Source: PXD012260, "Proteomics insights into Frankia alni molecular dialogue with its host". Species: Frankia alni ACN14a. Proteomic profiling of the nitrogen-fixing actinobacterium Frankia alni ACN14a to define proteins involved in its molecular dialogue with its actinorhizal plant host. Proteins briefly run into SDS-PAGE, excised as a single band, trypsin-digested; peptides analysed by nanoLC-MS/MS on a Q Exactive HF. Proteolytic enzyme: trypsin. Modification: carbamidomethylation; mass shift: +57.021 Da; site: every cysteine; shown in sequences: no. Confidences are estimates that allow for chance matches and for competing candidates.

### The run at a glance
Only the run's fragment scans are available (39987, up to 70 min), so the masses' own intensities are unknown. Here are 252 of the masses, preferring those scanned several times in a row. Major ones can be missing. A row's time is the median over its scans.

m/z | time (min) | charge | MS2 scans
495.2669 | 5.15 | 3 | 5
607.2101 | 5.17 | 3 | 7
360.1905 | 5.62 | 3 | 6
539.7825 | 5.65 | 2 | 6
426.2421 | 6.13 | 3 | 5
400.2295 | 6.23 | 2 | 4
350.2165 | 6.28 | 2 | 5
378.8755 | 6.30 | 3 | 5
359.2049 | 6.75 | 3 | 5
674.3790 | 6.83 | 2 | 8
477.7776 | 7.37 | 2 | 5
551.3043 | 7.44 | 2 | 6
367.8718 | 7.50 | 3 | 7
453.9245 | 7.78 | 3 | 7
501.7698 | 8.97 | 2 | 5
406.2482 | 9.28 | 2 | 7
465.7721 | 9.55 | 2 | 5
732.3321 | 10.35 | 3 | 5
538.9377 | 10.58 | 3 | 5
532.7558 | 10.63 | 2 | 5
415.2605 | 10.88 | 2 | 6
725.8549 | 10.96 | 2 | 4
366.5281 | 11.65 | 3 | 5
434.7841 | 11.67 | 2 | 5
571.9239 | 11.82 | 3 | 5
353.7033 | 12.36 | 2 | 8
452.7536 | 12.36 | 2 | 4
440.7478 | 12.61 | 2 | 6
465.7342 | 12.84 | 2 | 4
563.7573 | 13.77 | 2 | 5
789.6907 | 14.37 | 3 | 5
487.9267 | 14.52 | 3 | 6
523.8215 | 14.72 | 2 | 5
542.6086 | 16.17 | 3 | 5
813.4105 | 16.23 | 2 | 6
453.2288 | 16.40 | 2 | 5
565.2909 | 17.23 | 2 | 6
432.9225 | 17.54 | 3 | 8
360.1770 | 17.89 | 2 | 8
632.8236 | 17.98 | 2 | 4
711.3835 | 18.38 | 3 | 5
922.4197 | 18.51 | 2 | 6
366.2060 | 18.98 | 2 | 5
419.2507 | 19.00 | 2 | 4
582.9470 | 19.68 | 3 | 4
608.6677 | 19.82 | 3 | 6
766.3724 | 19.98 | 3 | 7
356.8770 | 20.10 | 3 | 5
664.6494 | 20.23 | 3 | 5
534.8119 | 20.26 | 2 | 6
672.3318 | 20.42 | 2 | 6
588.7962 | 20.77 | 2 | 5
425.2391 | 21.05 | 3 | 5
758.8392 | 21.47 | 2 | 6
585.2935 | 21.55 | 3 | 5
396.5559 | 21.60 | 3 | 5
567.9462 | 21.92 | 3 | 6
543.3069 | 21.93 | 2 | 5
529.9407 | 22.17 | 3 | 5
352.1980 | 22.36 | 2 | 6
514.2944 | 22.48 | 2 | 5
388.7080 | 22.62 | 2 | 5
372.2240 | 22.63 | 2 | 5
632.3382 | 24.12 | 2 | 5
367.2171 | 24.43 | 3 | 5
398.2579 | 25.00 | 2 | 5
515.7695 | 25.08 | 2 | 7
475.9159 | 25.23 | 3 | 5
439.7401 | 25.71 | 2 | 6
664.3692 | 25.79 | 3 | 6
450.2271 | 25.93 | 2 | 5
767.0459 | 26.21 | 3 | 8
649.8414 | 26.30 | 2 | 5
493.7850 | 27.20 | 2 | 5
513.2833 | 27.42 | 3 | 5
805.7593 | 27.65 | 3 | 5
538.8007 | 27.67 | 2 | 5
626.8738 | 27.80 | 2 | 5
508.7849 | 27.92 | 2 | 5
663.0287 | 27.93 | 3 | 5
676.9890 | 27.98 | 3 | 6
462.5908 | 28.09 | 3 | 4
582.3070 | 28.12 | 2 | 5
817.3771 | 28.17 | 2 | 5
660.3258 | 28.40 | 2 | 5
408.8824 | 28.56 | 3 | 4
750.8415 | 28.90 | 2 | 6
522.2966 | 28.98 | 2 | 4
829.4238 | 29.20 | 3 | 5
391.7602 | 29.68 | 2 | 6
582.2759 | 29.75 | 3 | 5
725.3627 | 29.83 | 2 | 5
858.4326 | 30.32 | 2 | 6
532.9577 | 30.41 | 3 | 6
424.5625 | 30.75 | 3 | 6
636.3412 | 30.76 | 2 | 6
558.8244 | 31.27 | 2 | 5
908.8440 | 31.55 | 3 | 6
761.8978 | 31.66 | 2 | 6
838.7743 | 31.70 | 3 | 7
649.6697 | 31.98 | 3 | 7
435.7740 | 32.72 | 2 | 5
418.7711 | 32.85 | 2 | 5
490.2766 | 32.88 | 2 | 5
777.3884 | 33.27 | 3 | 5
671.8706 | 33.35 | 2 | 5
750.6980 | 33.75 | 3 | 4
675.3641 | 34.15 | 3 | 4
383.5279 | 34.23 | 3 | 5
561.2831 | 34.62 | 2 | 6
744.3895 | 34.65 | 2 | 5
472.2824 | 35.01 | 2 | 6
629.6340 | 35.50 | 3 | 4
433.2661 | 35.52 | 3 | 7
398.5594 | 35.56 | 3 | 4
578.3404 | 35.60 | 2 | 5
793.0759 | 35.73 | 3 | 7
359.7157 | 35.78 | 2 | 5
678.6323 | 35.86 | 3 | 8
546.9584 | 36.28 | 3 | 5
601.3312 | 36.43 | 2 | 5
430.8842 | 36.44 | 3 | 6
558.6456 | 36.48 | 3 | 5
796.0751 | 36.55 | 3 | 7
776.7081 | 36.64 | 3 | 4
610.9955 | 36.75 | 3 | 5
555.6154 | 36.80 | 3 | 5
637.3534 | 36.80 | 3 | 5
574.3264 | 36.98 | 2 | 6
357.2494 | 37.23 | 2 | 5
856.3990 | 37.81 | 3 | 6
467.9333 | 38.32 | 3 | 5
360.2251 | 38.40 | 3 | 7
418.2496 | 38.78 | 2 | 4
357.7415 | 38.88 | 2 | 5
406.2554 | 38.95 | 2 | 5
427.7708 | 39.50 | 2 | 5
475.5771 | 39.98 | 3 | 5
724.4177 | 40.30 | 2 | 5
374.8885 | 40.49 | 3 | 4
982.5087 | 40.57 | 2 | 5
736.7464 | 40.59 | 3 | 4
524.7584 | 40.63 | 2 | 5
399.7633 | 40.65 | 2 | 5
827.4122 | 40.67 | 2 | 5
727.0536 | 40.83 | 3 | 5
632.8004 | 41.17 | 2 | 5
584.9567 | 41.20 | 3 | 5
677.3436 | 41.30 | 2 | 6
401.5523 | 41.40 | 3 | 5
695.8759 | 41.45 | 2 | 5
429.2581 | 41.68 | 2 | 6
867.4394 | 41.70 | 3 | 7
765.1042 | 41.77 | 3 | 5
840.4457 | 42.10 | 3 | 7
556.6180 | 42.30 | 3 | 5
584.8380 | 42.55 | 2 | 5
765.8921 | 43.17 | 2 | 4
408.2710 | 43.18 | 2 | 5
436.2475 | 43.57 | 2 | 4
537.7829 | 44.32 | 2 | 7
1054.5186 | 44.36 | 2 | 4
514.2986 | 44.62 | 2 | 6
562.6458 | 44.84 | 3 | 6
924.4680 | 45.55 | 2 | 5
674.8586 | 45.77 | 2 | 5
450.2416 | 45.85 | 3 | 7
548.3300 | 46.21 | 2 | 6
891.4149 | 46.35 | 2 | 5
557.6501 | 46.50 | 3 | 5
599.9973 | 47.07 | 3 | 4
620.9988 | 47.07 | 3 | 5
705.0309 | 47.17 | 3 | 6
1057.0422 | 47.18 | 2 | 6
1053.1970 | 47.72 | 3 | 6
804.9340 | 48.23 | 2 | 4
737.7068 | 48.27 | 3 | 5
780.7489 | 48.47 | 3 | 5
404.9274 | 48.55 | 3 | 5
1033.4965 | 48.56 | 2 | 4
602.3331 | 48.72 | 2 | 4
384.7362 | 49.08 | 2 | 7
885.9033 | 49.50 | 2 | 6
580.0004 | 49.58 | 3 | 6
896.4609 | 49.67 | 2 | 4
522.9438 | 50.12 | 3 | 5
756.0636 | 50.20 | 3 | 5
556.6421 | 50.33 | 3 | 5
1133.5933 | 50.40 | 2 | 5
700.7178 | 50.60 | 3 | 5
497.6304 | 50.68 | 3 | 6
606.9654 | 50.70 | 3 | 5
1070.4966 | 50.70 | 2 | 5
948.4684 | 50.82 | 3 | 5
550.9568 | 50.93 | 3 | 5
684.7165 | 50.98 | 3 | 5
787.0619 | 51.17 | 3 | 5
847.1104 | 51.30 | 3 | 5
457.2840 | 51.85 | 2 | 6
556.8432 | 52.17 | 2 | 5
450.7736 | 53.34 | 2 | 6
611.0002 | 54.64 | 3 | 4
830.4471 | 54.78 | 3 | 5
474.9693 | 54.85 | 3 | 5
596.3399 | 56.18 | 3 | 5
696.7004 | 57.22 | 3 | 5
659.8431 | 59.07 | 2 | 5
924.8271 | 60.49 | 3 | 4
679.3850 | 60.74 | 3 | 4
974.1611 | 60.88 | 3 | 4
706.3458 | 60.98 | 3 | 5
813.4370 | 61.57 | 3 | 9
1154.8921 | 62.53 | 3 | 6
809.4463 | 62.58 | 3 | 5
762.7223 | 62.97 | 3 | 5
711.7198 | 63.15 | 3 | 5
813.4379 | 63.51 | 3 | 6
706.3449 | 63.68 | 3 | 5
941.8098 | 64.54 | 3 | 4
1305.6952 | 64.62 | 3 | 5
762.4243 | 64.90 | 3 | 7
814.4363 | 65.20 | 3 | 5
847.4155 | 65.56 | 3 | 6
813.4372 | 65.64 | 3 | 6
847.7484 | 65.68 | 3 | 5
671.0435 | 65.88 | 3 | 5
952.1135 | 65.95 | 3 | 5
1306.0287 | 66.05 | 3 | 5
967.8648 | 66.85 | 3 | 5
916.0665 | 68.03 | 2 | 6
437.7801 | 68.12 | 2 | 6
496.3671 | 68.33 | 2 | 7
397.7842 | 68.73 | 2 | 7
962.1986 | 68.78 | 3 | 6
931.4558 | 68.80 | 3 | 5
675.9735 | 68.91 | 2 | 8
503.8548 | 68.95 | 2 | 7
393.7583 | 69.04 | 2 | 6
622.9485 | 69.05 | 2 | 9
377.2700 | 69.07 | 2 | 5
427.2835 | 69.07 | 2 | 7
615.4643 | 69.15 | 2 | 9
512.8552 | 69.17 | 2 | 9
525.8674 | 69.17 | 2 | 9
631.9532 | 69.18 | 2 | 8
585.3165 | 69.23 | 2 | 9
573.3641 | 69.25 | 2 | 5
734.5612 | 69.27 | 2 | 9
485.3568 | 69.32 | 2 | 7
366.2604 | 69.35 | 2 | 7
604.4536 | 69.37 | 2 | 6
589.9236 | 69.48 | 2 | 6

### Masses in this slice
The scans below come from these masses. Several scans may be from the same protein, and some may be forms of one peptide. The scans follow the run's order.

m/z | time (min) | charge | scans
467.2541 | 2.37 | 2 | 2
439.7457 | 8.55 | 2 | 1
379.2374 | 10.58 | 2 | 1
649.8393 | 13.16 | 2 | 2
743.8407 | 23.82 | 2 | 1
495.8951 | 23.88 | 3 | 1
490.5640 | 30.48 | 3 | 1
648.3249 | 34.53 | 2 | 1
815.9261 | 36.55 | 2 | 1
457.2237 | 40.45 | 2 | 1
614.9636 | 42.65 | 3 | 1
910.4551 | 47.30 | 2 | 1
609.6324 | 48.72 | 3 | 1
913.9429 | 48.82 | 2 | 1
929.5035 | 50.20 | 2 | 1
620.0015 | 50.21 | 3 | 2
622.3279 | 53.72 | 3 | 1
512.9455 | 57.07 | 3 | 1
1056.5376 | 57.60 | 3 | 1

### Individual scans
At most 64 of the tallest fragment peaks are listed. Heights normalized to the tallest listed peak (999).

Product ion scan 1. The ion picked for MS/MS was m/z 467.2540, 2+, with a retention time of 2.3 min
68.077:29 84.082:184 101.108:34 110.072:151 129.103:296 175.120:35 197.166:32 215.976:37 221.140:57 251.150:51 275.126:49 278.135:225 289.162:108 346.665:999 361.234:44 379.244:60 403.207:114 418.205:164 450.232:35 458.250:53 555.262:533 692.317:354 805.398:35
Ions assigned: 175.120 -> y1 | 289.162 -> y3 | 418.205 -> y4 | 555.262 -> y5 | 278.135 -> y5^2 | 692.317 -> y6 | 346.665 -> y6^2 | 805.398 -> y7 | 403.207 -> y7^2 | 379.244 -> b3 | 361.234 -> b3-H2O | 101.108 -> a1 | 458.250 -> p-H2O^2 | 251.150 -> IH internal | 275.126 -> HH internal | 84.082 -> imm K-NH3 | 110.072 -> imm H
Interpretation: KIHHEGGR (near certain, 99%)

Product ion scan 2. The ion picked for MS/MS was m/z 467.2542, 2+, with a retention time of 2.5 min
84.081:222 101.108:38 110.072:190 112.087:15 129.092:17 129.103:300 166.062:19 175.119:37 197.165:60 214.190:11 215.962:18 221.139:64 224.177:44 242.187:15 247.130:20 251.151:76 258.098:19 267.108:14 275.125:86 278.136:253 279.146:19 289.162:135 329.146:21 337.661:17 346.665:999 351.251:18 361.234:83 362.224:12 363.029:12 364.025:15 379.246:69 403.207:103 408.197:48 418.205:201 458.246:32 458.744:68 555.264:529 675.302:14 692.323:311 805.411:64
Same precursor as scan 1 and at about the same time. Shared peaks include scan 1's y3, y4, y5, y5^2, y6, y6^2, y7 and y7^2.
Ions assigned: 175.119 -> y1 | 289.162 -> y3 | 418.205 -> y4 | 555.264 -> y5 | 278.136 -> y5^2 | 692.323 -> y6 | 346.665 -> y6^2 | 805.411 -> y7 | 403.207 -> y7^2 | 242.187 -> b2 | 379.246 -> b3 | 675.302 -> y6-NH3 | 337.661 -> y6-H2O^2 | 224.177 -> b2-H2O | 361.234 -> b3-H2O | 101.108 -> a1 | 214.190 -> a2 | 351.251 -> a3 | 458.246 -> p-H2O^2 | 458.744 -> p-NH3^2 | 247.130 -> HH-CO internal | 251.151 -> IH internal | 267.108 -> HE internal | 275.125 -> HH internal | 84.081 -> imm K-NH3 | 110.072 -> imm H | 112.087 -> imm R-NH3
Interpretation: KIHHEGGR (near certain, 99%)

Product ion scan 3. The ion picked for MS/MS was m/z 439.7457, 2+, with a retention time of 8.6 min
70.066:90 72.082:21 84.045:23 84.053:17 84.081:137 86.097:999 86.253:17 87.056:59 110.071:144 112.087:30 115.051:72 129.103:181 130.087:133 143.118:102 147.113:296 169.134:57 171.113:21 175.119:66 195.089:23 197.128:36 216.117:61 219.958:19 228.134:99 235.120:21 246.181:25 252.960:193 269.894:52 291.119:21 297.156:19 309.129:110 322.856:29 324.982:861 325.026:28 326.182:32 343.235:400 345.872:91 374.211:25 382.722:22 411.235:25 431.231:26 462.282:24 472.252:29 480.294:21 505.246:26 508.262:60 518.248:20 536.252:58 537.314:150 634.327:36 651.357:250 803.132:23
Ions assigned: 147.113 -> y1 | 246.181 -> y2 | 343.235 -> y3 | 480.294 -> y4 | 537.314 -> y5 | 651.357 -> y6 | 326.182 -> y6^2 | 382.722 -> y7^2 | 411.235 -> y8^2 | 115.051 -> b2 | 228.134 -> b3 | 536.252 -> b6 | 129.103 -> y1-H2O | 130.087 -> y1-NH3 | 462.282 -> y4-H2O | 634.327 -> y6-NH3 | 374.211 -> y7-NH3^2 | 518.248 -> b6-H2O | 87.056 -> a2 | 508.262 -> a6 | 431.231 -> p-NH3^2 | 143.118 -> GL-CO internal | 169.134 -> PV-CO internal | 171.113 -> GL internal | 195.089 -> GH internal | 197.128 -> PV internal | 235.120 -> HP internal | 309.129 -> NGH internal | 70.066 -> imm P | 72.082 -> imm V | 84.081 -> imm K-NH3 | 86.097 -> imm L/I | 110.071 -> imm H
Interpretation: GGLNGHPVK (near certain, 99%)

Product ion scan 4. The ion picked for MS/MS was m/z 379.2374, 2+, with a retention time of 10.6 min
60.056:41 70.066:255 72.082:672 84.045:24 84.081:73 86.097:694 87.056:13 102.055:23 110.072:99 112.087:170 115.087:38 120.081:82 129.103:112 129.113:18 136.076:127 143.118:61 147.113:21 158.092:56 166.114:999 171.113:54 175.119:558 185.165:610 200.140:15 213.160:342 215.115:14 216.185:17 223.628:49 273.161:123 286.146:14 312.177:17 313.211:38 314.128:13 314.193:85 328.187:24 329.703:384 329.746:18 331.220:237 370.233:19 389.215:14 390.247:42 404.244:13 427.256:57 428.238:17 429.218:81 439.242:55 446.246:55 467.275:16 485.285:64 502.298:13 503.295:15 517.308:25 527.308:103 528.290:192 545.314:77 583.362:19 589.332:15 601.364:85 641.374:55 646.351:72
Ions assigned: none
Interpretation: no reliable match

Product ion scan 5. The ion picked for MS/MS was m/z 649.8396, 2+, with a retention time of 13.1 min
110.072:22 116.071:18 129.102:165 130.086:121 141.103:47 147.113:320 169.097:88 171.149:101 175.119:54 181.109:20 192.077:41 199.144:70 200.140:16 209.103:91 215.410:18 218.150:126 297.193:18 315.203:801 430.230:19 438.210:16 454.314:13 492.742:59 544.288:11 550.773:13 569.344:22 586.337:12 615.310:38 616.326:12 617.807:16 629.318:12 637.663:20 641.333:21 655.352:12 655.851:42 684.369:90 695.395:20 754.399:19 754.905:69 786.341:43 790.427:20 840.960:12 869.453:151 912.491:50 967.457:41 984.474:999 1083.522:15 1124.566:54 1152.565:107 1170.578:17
Ions assigned: 147.113 -> y1 | 218.150 -> y2 | 315.203 -> y3 | 430.230 -> y4 | 615.310 -> y6 | 550.773 -> y10^2 | 199.144 -> b2 | 454.314 -> b4 | 569.344 -> b5 | 684.369 -> b6 | 869.453 -> b8 | 984.474 -> b9 | 492.742 -> b9^2 | 1152.565 -> b11 | 129.102 -> y1-H2O | 130.086 -> y1-NH3 | 200.140 -> y2-H2O | 297.193 -> y3-H2O | 967.457 -> b9-NH3 | 171.149 -> a2 | 1124.566 -> a11 | 641.333 -> p-NH3^2 | 141.103 -> PA-CO internal | 169.097 -> PA internal
Interpretation: VVVRDDANDPAK (near certain, 99%)

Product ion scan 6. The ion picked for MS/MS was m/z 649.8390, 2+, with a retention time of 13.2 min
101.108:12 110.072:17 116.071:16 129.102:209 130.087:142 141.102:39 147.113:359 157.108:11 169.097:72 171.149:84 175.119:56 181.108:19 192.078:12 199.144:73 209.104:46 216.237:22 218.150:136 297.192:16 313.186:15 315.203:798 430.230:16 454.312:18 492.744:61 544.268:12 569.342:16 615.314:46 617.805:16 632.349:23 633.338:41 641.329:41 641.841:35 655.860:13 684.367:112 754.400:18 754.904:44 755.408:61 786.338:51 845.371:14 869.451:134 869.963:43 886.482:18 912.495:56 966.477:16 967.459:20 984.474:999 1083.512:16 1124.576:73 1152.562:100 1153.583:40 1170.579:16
The same precursor as scan 5 and at about the same time. Recurring here: that scan's b9, b9^2, b11, y1, y2, y3, y4 and y6.
Ions assigned: 147.113 -> y1 | 218.150 -> y2 | 315.203 -> y3 | 430.230 -> y4 | 544.268 -> y5 | 615.314 -> y6 | 845.371 -> y8 | 199.144 -> b2 | 454.312 -> b4 | 569.342 -> b5 | 684.367 -> b6 | 755.408 -> b7 | 869.451 -> b8 | 984.474 -> b9 | 492.744 -> b9^2 | 1152.562 -> b11 | 129.102 -> y1-H2O | 130.087 -> y1-NH3 | 297.192 -> y3-H2O | 1083.512 -> y10-NH3 | 966.477 -> b9-H2O | 967.459 -> b9-NH3 | 171.149 -> a2 | 1124.576 -> a11 | 641.329 -> p-NH3^2 | 141.102 -> PA-CO internal | 169.097 -> PA internal | 101.108 -> imm K
Interpretation: VVVRDDANDPAK (near certain, 99%)

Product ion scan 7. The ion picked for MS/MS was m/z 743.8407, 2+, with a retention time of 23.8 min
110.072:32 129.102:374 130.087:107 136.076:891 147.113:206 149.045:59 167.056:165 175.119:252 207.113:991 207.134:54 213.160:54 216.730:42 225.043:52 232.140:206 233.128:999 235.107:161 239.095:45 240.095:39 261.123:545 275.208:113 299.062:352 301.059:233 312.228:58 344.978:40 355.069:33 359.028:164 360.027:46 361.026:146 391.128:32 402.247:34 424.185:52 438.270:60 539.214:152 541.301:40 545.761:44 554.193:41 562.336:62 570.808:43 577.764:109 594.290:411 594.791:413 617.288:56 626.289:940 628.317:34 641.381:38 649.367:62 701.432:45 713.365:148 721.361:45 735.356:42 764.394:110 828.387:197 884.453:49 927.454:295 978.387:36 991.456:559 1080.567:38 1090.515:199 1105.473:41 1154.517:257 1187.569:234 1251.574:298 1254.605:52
Ions assigned: 147.113 -> y1 | 275.208 -> y2 | 438.270 -> y3 | 713.365 -> y5 | 828.387 -> y6 | 991.456 -> y7 | 1154.517 -> y8 | 577.764 -> y8^2 | 1251.574 -> y9 | 626.289 -> y9^2 | 235.107 -> b2 | 129.102 -> y1-H2O | 130.087 -> y1-NH3 | 649.367 -> y5-CH4SO | 764.394 -> y6-CH4SO | 927.454 -> y7-CH4SO | 1090.515 -> y8-CH4SO | 545.761 -> y8-CH4SO^2 | 1187.569 -> y9-CH4SO | 594.290 -> y9-CH4SO^2 | 617.288 -> y9-H2O^2 | 207.113 -> a2 | 233.128 -> YP-CO internal | 261.123 -> YP internal | 391.128 -> DM(+15.99)Q internal | 424.185 -> YPY internal | 539.214 -> PYYD internal | 554.193 -> YDM(+15.99)Q internal | 136.076 -> imm Y | 594.791 -> y9-CH4SO^2 M+1
Interpretation: AYPYYDM(+15.99)QYKK selected as M+1 (near certain, 99%)

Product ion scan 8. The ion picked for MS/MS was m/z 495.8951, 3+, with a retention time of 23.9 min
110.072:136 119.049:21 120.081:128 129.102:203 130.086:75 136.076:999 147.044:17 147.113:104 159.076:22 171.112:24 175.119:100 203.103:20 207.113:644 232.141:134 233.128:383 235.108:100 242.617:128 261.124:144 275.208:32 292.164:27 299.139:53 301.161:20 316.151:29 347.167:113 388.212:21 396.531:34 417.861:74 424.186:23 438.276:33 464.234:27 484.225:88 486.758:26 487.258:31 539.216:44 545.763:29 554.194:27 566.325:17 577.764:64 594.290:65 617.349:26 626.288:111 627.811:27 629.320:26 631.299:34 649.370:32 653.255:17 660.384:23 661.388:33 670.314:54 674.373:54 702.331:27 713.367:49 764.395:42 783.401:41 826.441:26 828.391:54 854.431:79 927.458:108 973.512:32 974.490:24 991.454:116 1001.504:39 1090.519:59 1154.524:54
Ions assigned: 147.113 -> y1 | 275.208 -> y2 | 438.276 -> y3 | 566.325 -> y4 | 713.367 -> y5 | 828.391 -> y6 | 991.454 -> y7 | 1154.524 -> y8 | 577.764 -> y8^2 | 626.288 -> y9^2 | 417.861 -> y9^3 | 235.108 -> b2 | 129.102 -> y1-H2O | 130.086 -> y1-NH3 | 649.370 -> y5-CH4SO | 764.395 -> y6-CH4SO | 927.458 -> y7-CH4SO | 1090.519 -> y8-CH4SO | 545.763 -> y8-CH4SO^2 | 594.290 -> y9-CH4SO^2 | 207.113 -> a2 | 233.128 -> YP-CO internal | 261.124 -> YP internal | 292.164 -> YK internal | 424.186 -> YPY internal | 539.216 -> PYYD internal | 554.194 -> YDM(+15.99)Q internal | 136.076 -> imm Y
Interpretation: AYPYYDM(+15.99)QYKK (near certain, 99%)

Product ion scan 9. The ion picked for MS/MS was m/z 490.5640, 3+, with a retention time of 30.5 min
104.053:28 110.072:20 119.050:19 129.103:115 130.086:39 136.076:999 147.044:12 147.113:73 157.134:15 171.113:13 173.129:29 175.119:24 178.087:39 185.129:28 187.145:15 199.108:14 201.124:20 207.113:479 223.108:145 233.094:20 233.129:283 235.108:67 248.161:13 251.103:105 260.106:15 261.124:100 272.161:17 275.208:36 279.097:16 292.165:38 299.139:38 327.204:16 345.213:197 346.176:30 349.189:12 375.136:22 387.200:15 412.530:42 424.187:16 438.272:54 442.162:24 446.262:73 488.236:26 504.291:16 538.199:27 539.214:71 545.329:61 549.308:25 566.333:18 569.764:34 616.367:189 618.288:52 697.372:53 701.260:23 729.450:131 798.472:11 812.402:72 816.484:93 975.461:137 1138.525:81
Against scan 8, the neutral mass is about 15.99 Da lighter. The peaks in common include scan 8's b2, y1, y2, y3 and y4. Shifted by that mass, divided by the ion's charge: scan 8's y5 to 697.372, y6 to 812.402, y7 to 975.461, y8 to 1138.525, y8^2 to 569.764.
Ions assigned: 147.113 -> y1 | 275.208 -> y2 | 438.272 -> y3 | 566.333 -> y4 | 697.372 -> y5 | 349.189 -> y5^2 | 812.402 -> y6 | 975.461 -> y7 | 488.236 -> y7^2 | 1138.525 -> y8 | 569.764 -> y8^2 | 618.288 -> y9^2 | 412.530 -> y9^3 | 235.108 -> b2 | 129.103 -> y1-H2O | 130.086 -> y1-NH3 | 549.308 -> y4-NH3 | 207.113 -> a2 | 233.129 -> YP-CO internal | 260.106 -> MQ internal | 261.124 -> YP internal | 279.097 -> YD internal | 292.165 -> YK internal | 375.136 -> DMQ internal | 424.187 -> YPY internal | 442.162 -> YYD internal | 538.199 -> YDMQ internal | 539.214 -> PYYD internal | 104.053 -> imm M | 136.076 -> imm Y
Interpretation: AYPYYDMQYKK (near certain, 99%)
Likely co-fragmented peptide: YSIAVTPTK (2+, m/z 490.28): 248.161 -> y2 | 251.103 -> b2 | 345.213 -> y3 | 446.262 -> y4 | 545.329 -> y5 | 616.367 -> y6 | 729.450 -> y7 | 816.484 -> y8

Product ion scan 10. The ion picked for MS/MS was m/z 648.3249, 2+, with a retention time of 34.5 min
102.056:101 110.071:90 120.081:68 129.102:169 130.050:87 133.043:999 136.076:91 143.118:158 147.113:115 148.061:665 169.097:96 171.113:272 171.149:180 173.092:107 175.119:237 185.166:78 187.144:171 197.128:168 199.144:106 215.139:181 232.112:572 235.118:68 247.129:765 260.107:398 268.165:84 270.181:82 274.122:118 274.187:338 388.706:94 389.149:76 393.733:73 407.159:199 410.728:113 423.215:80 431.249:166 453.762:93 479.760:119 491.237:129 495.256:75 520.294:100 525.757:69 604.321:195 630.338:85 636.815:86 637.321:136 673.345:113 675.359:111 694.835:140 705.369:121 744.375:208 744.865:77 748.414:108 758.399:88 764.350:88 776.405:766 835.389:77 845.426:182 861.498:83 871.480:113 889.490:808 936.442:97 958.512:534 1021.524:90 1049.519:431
Ions assigned: 148.061 -> y1 | 247.129 -> y2 | 407.159 -> y3 | 215.139 -> b2 | 705.369 -> b8 | 776.405 -> b9 | 388.706 -> b9^2 | 889.490 -> b10 | 1049.519 -> b11 | 130.050 -> y1-H2O | 389.149 -> y3-H2O | 197.128 -> b2-H2O | 268.165 -> b3-H2O | 630.338 -> b7-H2O | 758.399 -> b9-H2O | 871.480 -> b10-H2O | 187.144 -> a2 | 748.414 -> a9 | 861.498 -> a10 | 1021.524 -> a11 | 169.097 -> AP internal | 173.092 -> TA internal | 232.112 -> CV-CO internal | 235.118 -> PH internal | 260.107 -> CV internal | 274.122 -> IC internal | 491.237 -> PHGAGA internal | 102.056 -> imm E | 110.071 -> imm H | 133.043 -> imm C(cam)
Interpretation: LTAPHGAGAICVE (near certain, 99%)

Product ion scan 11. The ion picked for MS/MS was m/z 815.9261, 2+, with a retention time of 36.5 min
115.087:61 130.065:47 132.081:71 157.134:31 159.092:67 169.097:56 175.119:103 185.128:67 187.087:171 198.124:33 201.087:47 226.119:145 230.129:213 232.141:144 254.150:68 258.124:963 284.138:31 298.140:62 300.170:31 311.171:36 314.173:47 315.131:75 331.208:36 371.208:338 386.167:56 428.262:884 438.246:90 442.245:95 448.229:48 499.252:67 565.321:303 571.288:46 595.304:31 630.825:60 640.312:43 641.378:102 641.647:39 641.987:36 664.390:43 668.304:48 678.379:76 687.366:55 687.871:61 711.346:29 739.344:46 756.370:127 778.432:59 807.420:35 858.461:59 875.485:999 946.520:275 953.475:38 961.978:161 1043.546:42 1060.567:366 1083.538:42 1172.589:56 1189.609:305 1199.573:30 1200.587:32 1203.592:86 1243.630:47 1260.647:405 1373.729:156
Ions assigned: 175.119 -> y1 | 232.141 -> y2 | 331.208 -> y3 | 428.262 -> y4 | 565.321 -> y5 | 664.390 -> y6 | 778.432 -> y7 | 875.485 -> y8 | 438.246 -> y8^2 | 946.520 -> y9 | 1060.567 -> y10 | 1189.609 -> y11 | 595.304 -> y11^2 | 1260.647 -> y12 | 630.825 -> y12^2 | 1373.729 -> y13 | 687.366 -> y13^2 | 258.124 -> b2 | 371.208 -> b3 | 442.245 -> b4 | 571.288 -> b5 | 756.370 -> b7 | 1203.592 -> b11 | 858.461 -> y8-NH3 | 1043.546 -> y10-NH3 | 1172.589 -> y11-NH3 | 668.304 -> b6-NH3 | 739.344 -> b7-NH3 | 230.129 -> a2 | 807.420 -> p-NH3^2 | 157.134 -> LA-CO internal | 169.097 -> AP internal | 185.128 -> LA internal | 201.087 -> AE internal | 254.150 -> PVG internal | 300.170 -> WL internal | 311.171 -> PNV internal | 314.173 -> LAE internal | 315.131 -> AEN internal | 386.167 -> AENA internal | 448.229 -> PNVH internal | 159.092 -> imm W | 687.871 -> y13^2 M+1
Interpretation: AWLAENAPNVHPVGR (near certain, 99%)

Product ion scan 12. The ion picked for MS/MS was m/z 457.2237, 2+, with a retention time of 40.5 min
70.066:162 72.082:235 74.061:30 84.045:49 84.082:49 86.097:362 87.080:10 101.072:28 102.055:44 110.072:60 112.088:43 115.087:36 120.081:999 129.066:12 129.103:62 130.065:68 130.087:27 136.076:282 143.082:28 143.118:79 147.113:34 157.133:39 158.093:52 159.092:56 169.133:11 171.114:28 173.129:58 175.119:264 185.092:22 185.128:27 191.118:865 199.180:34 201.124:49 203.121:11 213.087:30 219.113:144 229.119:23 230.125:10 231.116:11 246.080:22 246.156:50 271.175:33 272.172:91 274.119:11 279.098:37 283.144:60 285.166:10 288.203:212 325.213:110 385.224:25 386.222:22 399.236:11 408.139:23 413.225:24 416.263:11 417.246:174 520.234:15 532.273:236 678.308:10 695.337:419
Ions assigned: 175.119 -> y1 | 288.203 -> y2 | 417.246 -> y3 | 532.273 -> y4 | 695.337 -> y5 | 219.113 -> b2 | 158.093 -> y1-NH3 | 271.175 -> y2-NH3 | 399.236 -> y3-H2O | 678.308 -> y5-NH3 | 191.118 -> a2 | 279.098 -> YD internal | 408.139 -> YDE internal | 84.045 -> imm E-H2O | 86.097 -> imm L/I | 102.055 -> imm E | 112.088 -> imm R-NH3 | 120.081 -> imm F | 136.076 -> imm Y
Interpretation: AFYDELR (near certain, 99%)

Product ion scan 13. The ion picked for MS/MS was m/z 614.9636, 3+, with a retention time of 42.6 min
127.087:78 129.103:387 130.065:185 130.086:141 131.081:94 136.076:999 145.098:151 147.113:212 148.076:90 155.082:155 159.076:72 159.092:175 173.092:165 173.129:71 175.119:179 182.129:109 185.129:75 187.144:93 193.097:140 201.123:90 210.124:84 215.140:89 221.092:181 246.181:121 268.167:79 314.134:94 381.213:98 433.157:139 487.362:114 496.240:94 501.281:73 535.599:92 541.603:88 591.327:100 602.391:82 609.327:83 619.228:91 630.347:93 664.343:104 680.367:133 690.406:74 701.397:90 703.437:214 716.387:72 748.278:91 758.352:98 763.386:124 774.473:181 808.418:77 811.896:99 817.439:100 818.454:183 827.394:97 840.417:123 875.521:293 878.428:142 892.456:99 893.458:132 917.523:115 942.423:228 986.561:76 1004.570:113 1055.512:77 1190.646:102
Ions assigned: 147.113 -> y1 | 246.181 -> y2 | 487.362 -> y4 | 602.391 -> y5 | 703.437 -> y6 | 774.473 -> y7 | 875.521 -> y8 | 1004.570 -> y9 | 1190.646 -> y10 | 763.386 -> y13^2 | 811.896 -> y14^2 | 541.603 -> y14^3 | 840.417 -> y15^2 | 221.092 -> b2 | 129.103 -> y1-H2O | 130.086 -> y1-NH3 | 986.561 -> y9-H2O | 808.418 -> y15-CH4SO^2 | 193.097 -> a2 | 127.087 -> GP-CO internal | 145.098 -> TA-CO internal | 155.082 -> GP internal | 173.092 -> TA internal | 433.157 -> PGM(+15.99)M internal | 748.278 -> PGM(+15.99)MWE internal | 136.076 -> imm Y | 159.092 -> imm W
Interpretation: YGPGM(+15.99)MWETATDKIVK (toss-up, 55%); or YGPGMM(+15.99)WETATDKIVK (toss-up, 45%)

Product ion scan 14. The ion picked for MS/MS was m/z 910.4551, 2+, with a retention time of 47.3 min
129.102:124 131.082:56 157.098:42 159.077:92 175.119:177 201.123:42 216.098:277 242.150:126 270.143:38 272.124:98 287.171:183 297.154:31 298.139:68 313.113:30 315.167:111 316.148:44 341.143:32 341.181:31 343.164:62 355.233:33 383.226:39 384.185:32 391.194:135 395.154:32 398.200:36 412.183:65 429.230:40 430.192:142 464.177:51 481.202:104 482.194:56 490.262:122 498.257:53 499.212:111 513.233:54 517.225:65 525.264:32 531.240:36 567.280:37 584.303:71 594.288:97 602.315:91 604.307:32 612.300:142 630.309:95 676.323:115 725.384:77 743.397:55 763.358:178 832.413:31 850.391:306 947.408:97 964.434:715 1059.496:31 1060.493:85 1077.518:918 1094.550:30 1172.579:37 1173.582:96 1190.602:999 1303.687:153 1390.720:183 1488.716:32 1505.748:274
Ions assigned: 175.119 -> y1 | 391.194 -> y3 | 490.262 -> y4 | 676.323 -> y6 | 763.358 -> y7 | 850.391 -> y8 | 964.434 -> y9 | 1077.518 -> y10 | 1190.602 -> y11 | 1303.687 -> y12 | 1390.720 -> y13 | 1505.748 -> y14 | 159.077 -> b2 | 216.098 -> b3 | 315.167 -> b4 | 430.192 -> b5 | 517.225 -> b6 | 630.309 -> b7 | 743.397 -> b8 | 947.408 -> y9-NH3 | 1060.493 -> y10-NH3 | 1173.582 -> y11-NH3 | 1488.716 -> y14-NH3 | 297.154 -> b4-H2O | 412.183 -> b5-H2O | 499.212 -> b6-H2O | 612.300 -> b7-H2O | 725.384 -> b8-H2O | 131.082 -> a2 | 287.171 -> a4 | 602.315 -> a7 | 129.102 -> GV-CO internal | 157.098 -> GV internal | 201.123 -> SI internal | 272.124 -> GVD internal | 298.139 -> DSI-H2O internal | 316.148 -> DSI internal | 343.164 -> AGVD internal
Interpretation: SAGVDSIILNSSGEVSER (near certain, 99%)

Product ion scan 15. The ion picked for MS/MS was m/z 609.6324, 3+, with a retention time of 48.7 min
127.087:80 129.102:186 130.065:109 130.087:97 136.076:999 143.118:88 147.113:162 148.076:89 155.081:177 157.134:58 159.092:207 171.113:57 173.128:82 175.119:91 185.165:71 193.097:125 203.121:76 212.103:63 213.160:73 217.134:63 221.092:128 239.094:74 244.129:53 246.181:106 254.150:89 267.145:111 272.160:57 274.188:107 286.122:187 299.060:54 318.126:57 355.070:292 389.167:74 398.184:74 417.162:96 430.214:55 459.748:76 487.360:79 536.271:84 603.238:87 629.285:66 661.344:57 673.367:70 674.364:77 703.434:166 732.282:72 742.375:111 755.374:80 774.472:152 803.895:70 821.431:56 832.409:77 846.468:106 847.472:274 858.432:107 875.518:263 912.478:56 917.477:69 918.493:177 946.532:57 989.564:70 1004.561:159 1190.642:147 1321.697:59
Ions assigned: 147.113 -> y1 | 246.181 -> y2 | 487.360 -> y4 | 703.434 -> y6 | 774.472 -> y7 | 875.518 -> y8 | 1004.561 -> y9 | 1190.642 -> y10 | 661.344 -> y11^2 | 755.374 -> y13^2 | 803.895 -> y14^2 | 536.271 -> y14^3 | 832.409 -> y15^2 | 221.092 -> b2 | 129.102 -> y1-H2O | 130.087 -> y1-NH3 | 193.097 -> a2 | 127.087 -> GP-CO internal | 155.081 -> GP internal | 185.165 -> IV-CO internal | 212.103 -> GPG internal | 213.160 -> IV internal | 244.129 -> DK internal | 286.122 -> PGM internal | 318.126 -> MW internal | 389.167 -> TATD internal | 417.162 -> PGMM internal | 603.238 -> PGMMW internal | 732.282 -> PGMMWE internal | 136.076 -> imm Y | 159.092 -> imm W
Interpretation: YGPGMMWETATDKIVK (near certain, 99%)

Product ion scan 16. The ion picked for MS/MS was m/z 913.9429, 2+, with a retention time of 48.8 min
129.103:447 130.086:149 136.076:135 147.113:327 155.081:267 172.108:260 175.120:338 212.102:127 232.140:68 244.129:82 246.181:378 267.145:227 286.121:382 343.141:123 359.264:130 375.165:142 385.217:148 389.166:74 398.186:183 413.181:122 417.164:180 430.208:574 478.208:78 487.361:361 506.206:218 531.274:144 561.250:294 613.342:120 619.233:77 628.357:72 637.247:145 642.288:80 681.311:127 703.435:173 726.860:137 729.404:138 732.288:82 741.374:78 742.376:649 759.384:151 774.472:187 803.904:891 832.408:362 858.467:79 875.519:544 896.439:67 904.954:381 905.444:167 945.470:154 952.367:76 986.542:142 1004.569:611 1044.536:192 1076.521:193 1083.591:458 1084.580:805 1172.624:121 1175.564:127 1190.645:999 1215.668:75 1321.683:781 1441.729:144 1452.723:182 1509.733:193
The same neutral mass as scan 15, in a different charge state and at about the same time. Shared peaks include scan 15's y4, y6, y7, y8, y9, y10, y14^2 and y15^2.
Ions assigned: 147.113 -> y1 | 246.181 -> y2 | 359.264 -> y3 | 487.361 -> y4 | 703.435 -> y6 | 774.472 -> y7 | 875.519 -> y8 | 1004.569 -> y9 | 1190.645 -> y10 | 1321.683 -> y11 | 1452.723 -> y12 | 726.860 -> y12^2 | 1509.733 -> y13 | 803.904 -> y14^2 | 832.408 -> y15^2 | 375.165 -> b4 | 506.206 -> b5 | 637.247 -> b6 | 952.367 -> b8 | 129.103 -> y1-H2O | 130.086 -> y1-NH3 | 986.542 -> y9-H2O | 1172.624 -> y10-H2O | 619.233 -> b6-H2O | 478.208 -> a5 | 155.081 -> GP internal | 212.102 -> GPG internal | 244.129 -> DK internal | 286.121 -> PGM internal | 343.141 -> GPGM internal | 389.166 -> TATD internal | 417.164 -> PGMM internal | 732.288 -> PGMMWE internal | 136.076 -> imm Y
Interpretation: YGPGMMWETATDKIVK (near certain, 99%)

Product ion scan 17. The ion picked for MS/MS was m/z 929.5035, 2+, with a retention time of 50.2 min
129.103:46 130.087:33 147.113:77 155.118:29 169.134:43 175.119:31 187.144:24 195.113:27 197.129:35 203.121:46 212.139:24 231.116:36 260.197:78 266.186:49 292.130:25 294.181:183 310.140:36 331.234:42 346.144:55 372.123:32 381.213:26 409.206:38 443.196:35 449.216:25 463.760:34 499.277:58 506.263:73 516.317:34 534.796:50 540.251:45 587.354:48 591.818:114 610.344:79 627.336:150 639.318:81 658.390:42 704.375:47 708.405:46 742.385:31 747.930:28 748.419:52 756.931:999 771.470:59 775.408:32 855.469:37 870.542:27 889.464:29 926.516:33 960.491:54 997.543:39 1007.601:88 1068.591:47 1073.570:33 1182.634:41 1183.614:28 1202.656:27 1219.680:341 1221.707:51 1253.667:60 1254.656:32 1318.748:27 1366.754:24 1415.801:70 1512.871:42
Ions assigned: 147.113 -> y1 | 260.197 -> y2 | 331.234 -> y3 | 516.317 -> y5 | 587.354 -> y6 | 658.390 -> y7 | 771.470 -> y8 | 870.542 -> y9 | 1007.601 -> y10 | 1219.680 -> y12 | 610.344 -> y12^2 | 1318.748 -> y13 | 1415.801 -> y14 | 708.405 -> y14^2 | 756.931 -> y15^2 | 231.116 -> b2 | 346.144 -> b3 | 443.196 -> b4 | 540.251 -> b5 | 639.318 -> b6 | 129.103 -> y1-H2O | 130.087 -> y1-NH3 | 1202.656 -> y12-NH3 | 747.930 -> y15-H2O^2 | 748.419 -> y15-NH3^2 | 203.121 -> a2 | 169.134 -> PV-CO internal | 195.113 -> PP internal | 197.129 -> PV internal | 294.181 -> PPV internal | 310.140 -> DPP internal | 409.206 -> DPPV internal | 449.216 -> VPDH internal | 506.263 -> PPVPD internal
Interpretation: VMDPPVPDHVLAAANALK (very likely, 90%)

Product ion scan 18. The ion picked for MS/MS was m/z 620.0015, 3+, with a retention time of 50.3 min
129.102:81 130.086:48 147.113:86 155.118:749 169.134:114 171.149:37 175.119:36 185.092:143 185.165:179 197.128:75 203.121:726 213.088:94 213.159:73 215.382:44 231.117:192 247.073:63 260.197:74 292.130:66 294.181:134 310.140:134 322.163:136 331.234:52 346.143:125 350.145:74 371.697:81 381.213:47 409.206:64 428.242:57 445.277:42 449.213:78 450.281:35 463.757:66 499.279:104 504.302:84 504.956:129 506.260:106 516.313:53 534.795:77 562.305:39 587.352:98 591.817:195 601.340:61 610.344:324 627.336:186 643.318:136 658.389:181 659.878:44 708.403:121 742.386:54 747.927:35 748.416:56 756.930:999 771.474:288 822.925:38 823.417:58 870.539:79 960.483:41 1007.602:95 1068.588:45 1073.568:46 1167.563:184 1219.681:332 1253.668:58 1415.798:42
The same neutral mass as scan 17, in a different charge state and at about the same time. The peaks in common include scan 17's y8, y9, y10, y12, y12^2, y14, y14^2 and y15^2.
Ions assigned: 147.113 -> y1 | 260.197 -> y2 | 331.234 -> y3 | 445.277 -> y4 | 516.313 -> y5 | 587.352 -> y6 | 294.181 -> y6^2 | 658.389 -> y7 | 771.474 -> y8 | 870.539 -> y9 | 1007.602 -> y10 | 504.302 -> y10^2 | 1219.681 -> y12 | 610.344 -> y12^2 | 659.878 -> y13^2 | 1415.798 -> y14 | 708.403 -> y14^2 | 756.930 -> y15^2 | 504.956 -> y15^3 | 231.117 -> b2 | 346.143 -> b3 | 129.102 -> y1-H2O | 130.086 -> y1-NH3 | 601.340 -> y12-H2O^2 | 747.927 -> y15-H2O^2 | 748.416 -> y15-NH3^2 | 203.121 -> a2 | 169.134 -> PV-CO internal | 185.092 -> DP-CO internal | 185.165 -> VL-CO internal | 197.128 -> PV internal | 213.088 -> DP internal | 213.159 -> VL internal | 247.073 -> MD internal | 310.140 -> DPP internal | 350.145 -> PDH internal | 409.206 -> DPPV internal | 449.213 -> VPDH internal | 506.260 -> PPVPD internal | 643.318 -> PPVPDH internal
Interpretation: VMDPPVPDHVLAAANALK (near certain, 99%)

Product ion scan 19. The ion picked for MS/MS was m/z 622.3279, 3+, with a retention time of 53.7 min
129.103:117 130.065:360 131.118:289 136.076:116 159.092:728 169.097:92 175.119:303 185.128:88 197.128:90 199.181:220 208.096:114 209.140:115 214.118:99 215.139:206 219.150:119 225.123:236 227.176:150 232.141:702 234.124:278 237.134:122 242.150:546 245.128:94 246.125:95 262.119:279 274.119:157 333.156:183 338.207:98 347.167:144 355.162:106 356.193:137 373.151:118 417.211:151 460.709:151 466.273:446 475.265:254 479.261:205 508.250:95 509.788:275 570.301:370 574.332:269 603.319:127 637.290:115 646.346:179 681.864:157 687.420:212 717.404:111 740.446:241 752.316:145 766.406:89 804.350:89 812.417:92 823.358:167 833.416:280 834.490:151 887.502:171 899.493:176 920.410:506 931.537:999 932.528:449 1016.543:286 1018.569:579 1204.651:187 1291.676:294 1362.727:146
Ions assigned: 175.119 -> y1 | 232.141 -> y2 | 347.167 -> y3 | 475.265 -> y4 | 574.332 -> y5 | 687.420 -> y6 | 834.490 -> y7 | 931.537 -> y8 | 466.273 -> y8^2 | 1018.569 -> y9 | 509.788 -> y9^2 | 1204.651 -> y10 | 1291.676 -> y11 | 646.346 -> y11^2 | 1362.727 -> y12 | 681.864 -> y12^2 | 812.417 -> y14^2 | 242.150 -> b2 | 356.193 -> b3 | 225.123 -> b2-NH3 | 234.124 -> NF-CO internal | 245.128 -> PF internal | 246.125 -> SW-CO internal | 262.119 -> NF internal | 274.119 -> SW internal | 333.156 -> NFA internal | 159.092 -> imm W
Interpretation: IQNFASWSPFLVKDGR (near certain, 99%)
Likely co-fragmented peptide: EILASASSWPADEAFDR (3+, m/z 622.29): 508.250 -> y4 | 637.290 -> y5 | 823.358 -> y7 | 920.410 -> y8

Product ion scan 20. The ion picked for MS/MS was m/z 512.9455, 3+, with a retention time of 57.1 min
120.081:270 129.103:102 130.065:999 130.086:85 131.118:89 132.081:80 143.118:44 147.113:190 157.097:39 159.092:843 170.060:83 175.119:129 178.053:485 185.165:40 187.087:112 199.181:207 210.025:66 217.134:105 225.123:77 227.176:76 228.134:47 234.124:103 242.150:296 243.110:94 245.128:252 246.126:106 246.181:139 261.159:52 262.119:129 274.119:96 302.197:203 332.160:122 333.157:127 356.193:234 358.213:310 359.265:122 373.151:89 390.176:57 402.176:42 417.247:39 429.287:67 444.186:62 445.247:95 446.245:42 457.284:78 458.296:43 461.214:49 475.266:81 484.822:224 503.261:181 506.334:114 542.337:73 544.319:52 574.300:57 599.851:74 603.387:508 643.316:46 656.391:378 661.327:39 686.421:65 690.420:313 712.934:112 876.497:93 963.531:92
Relative to scan 19, this peptide measures about 328.15 Da lighter. Recurring here: scan 19's b2 and b3. Moved by the same mass: scan 19's y4 to 147.113 (y1 here), y5 to 246.181 (y2 here), y6 to 359.265 (y3 here), y7 to 506.334 (y4 here), y8 to 603.387 (y5 here).
Ions assigned: 147.113 -> y1 | 246.181 -> y2 | 359.265 -> y3 | 506.334 -> y4 | 603.387 -> y5 | 302.197 -> y5^2 | 690.420 -> y6 | 876.497 -> y7 | 963.531 -> y8 | 242.150 -> b2 | 356.193 -> b3 | 503.261 -> b4 | 574.300 -> b5 | 661.327 -> b6 | 129.103 -> y1-H2O | 130.086 -> y1-NH3 | 225.123 -> b2-NH3 | 643.316 -> b6-H2O | 475.266 -> a4 | 217.134 -> PF-CO internal | 234.124 -> NF-CO internal | 243.110 -> QN internal | 245.128 -> PF internal | 246.126 -> SW-CO internal | 261.159 -> FL internal | 262.119 -> NF internal | 274.119 -> SW internal | 332.160 -> SPF internal | 333.157 -> NFA internal | 358.213 -> PFL internal | 390.176 -> QNF internal | 445.247 -> SPFL internal | 457.284 -> PFLV internal | 461.214 -> QNFA internal | 120.081 -> imm F | 159.092 -> imm W
Interpretation: IQNFASWSPFLVK (near certain, 99%)

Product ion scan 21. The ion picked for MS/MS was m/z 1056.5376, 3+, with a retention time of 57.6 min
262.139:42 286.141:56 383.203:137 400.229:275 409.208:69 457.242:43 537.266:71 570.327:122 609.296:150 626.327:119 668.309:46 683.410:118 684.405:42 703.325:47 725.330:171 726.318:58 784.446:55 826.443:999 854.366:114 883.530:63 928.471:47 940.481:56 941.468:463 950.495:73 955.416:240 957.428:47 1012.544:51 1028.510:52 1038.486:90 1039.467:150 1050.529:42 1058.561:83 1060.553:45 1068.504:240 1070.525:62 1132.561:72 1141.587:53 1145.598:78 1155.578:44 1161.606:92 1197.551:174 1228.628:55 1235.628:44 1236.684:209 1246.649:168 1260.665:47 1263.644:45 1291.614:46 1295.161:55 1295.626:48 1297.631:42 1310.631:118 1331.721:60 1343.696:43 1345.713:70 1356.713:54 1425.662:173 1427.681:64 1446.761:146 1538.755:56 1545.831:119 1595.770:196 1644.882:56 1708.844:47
Ions assigned: none
Interpretation: none found

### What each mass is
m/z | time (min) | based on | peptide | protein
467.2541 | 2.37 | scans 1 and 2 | KIHHEGGR | Adrenodoxin reductase (Q0RLW0)
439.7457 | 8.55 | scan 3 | GGLNGHPVK | Branched-chain amino acid transport system substrate-binding protein (Q0RKE9)
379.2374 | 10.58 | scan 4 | unknown | -
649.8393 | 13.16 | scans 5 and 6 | VVVRDDANDPAK | Branched-chain amino acid transport system substrate-binding protein (Q0RKE9)
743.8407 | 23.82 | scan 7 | AYPYYDM(+15.99)QYKK selected as M+1 | Adrenodoxin reductase (Q0RLW0)
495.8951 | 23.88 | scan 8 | AYPYYDM(+15.99)QYKK | Adrenodoxin reductase (Q0RLW0)
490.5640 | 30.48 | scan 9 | AYPYYDMQYKK | Adrenodoxin reductase (Q0RLW0)
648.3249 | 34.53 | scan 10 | LTAPHGAGAICVE | Branched-chain amino acid transport system substrate-binding protein (Q0RKE9)
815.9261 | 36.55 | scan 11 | AWLAENAPNVHPVGR | Adrenodoxin reductase (Q0RLW0)
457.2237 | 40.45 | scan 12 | AFYDELR | rfbC
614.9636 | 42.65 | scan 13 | YGPGM(+15.99)MWETATDKIVK (site uncertain) | Adrenodoxin reductase (Q0RLW0)
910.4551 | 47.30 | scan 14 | SAGVDSIILNSSGEVSER | Branched-chain amino acid transport system substrate-binding protein (Q0RKE9)
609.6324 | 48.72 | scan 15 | YGPGMMWETATDKIVK | Adrenodoxin reductase (Q0RLW0)
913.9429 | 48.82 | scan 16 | YGPGMMWETATDKIVK | Adrenodoxin reductase (Q0RLW0)
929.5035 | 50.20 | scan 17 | VMDPPVPDHVLAAANALK | Adrenodoxin reductase (Q0RLW0)
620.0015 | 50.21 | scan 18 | VMDPPVPDHVLAAANALK | Adrenodoxin reductase (Q0RLW0)
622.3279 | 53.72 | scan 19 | IQNFASWSPFLVKDGR | Adrenodoxin reductase (Q0RLW0)
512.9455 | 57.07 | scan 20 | IQNFASWSPFLVK | Adrenodoxin reductase (Q0RLW0)
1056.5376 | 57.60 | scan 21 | unknown | -

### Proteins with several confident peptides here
- Scans 1, 2, 7, 8, 9, 11, 13, 15, 16, 17, 18, 19 and 20: 7 peptides of Adrenodoxin reductase (FRAAL2849, Q0RLW0). These scans cover residues 210-225, 238-245, 294-311, 345-360, 413-423 and 430-444 of its 496 residues.
- Scans 3, 5, 6, 10 and 14: 4 peptides of Branched-chain amino acid transport system substrate-binding protein (FRAAL3365, Q0RKE9). These scans cover residues 107-127, 260-277 and 417-429 of its 429 residues.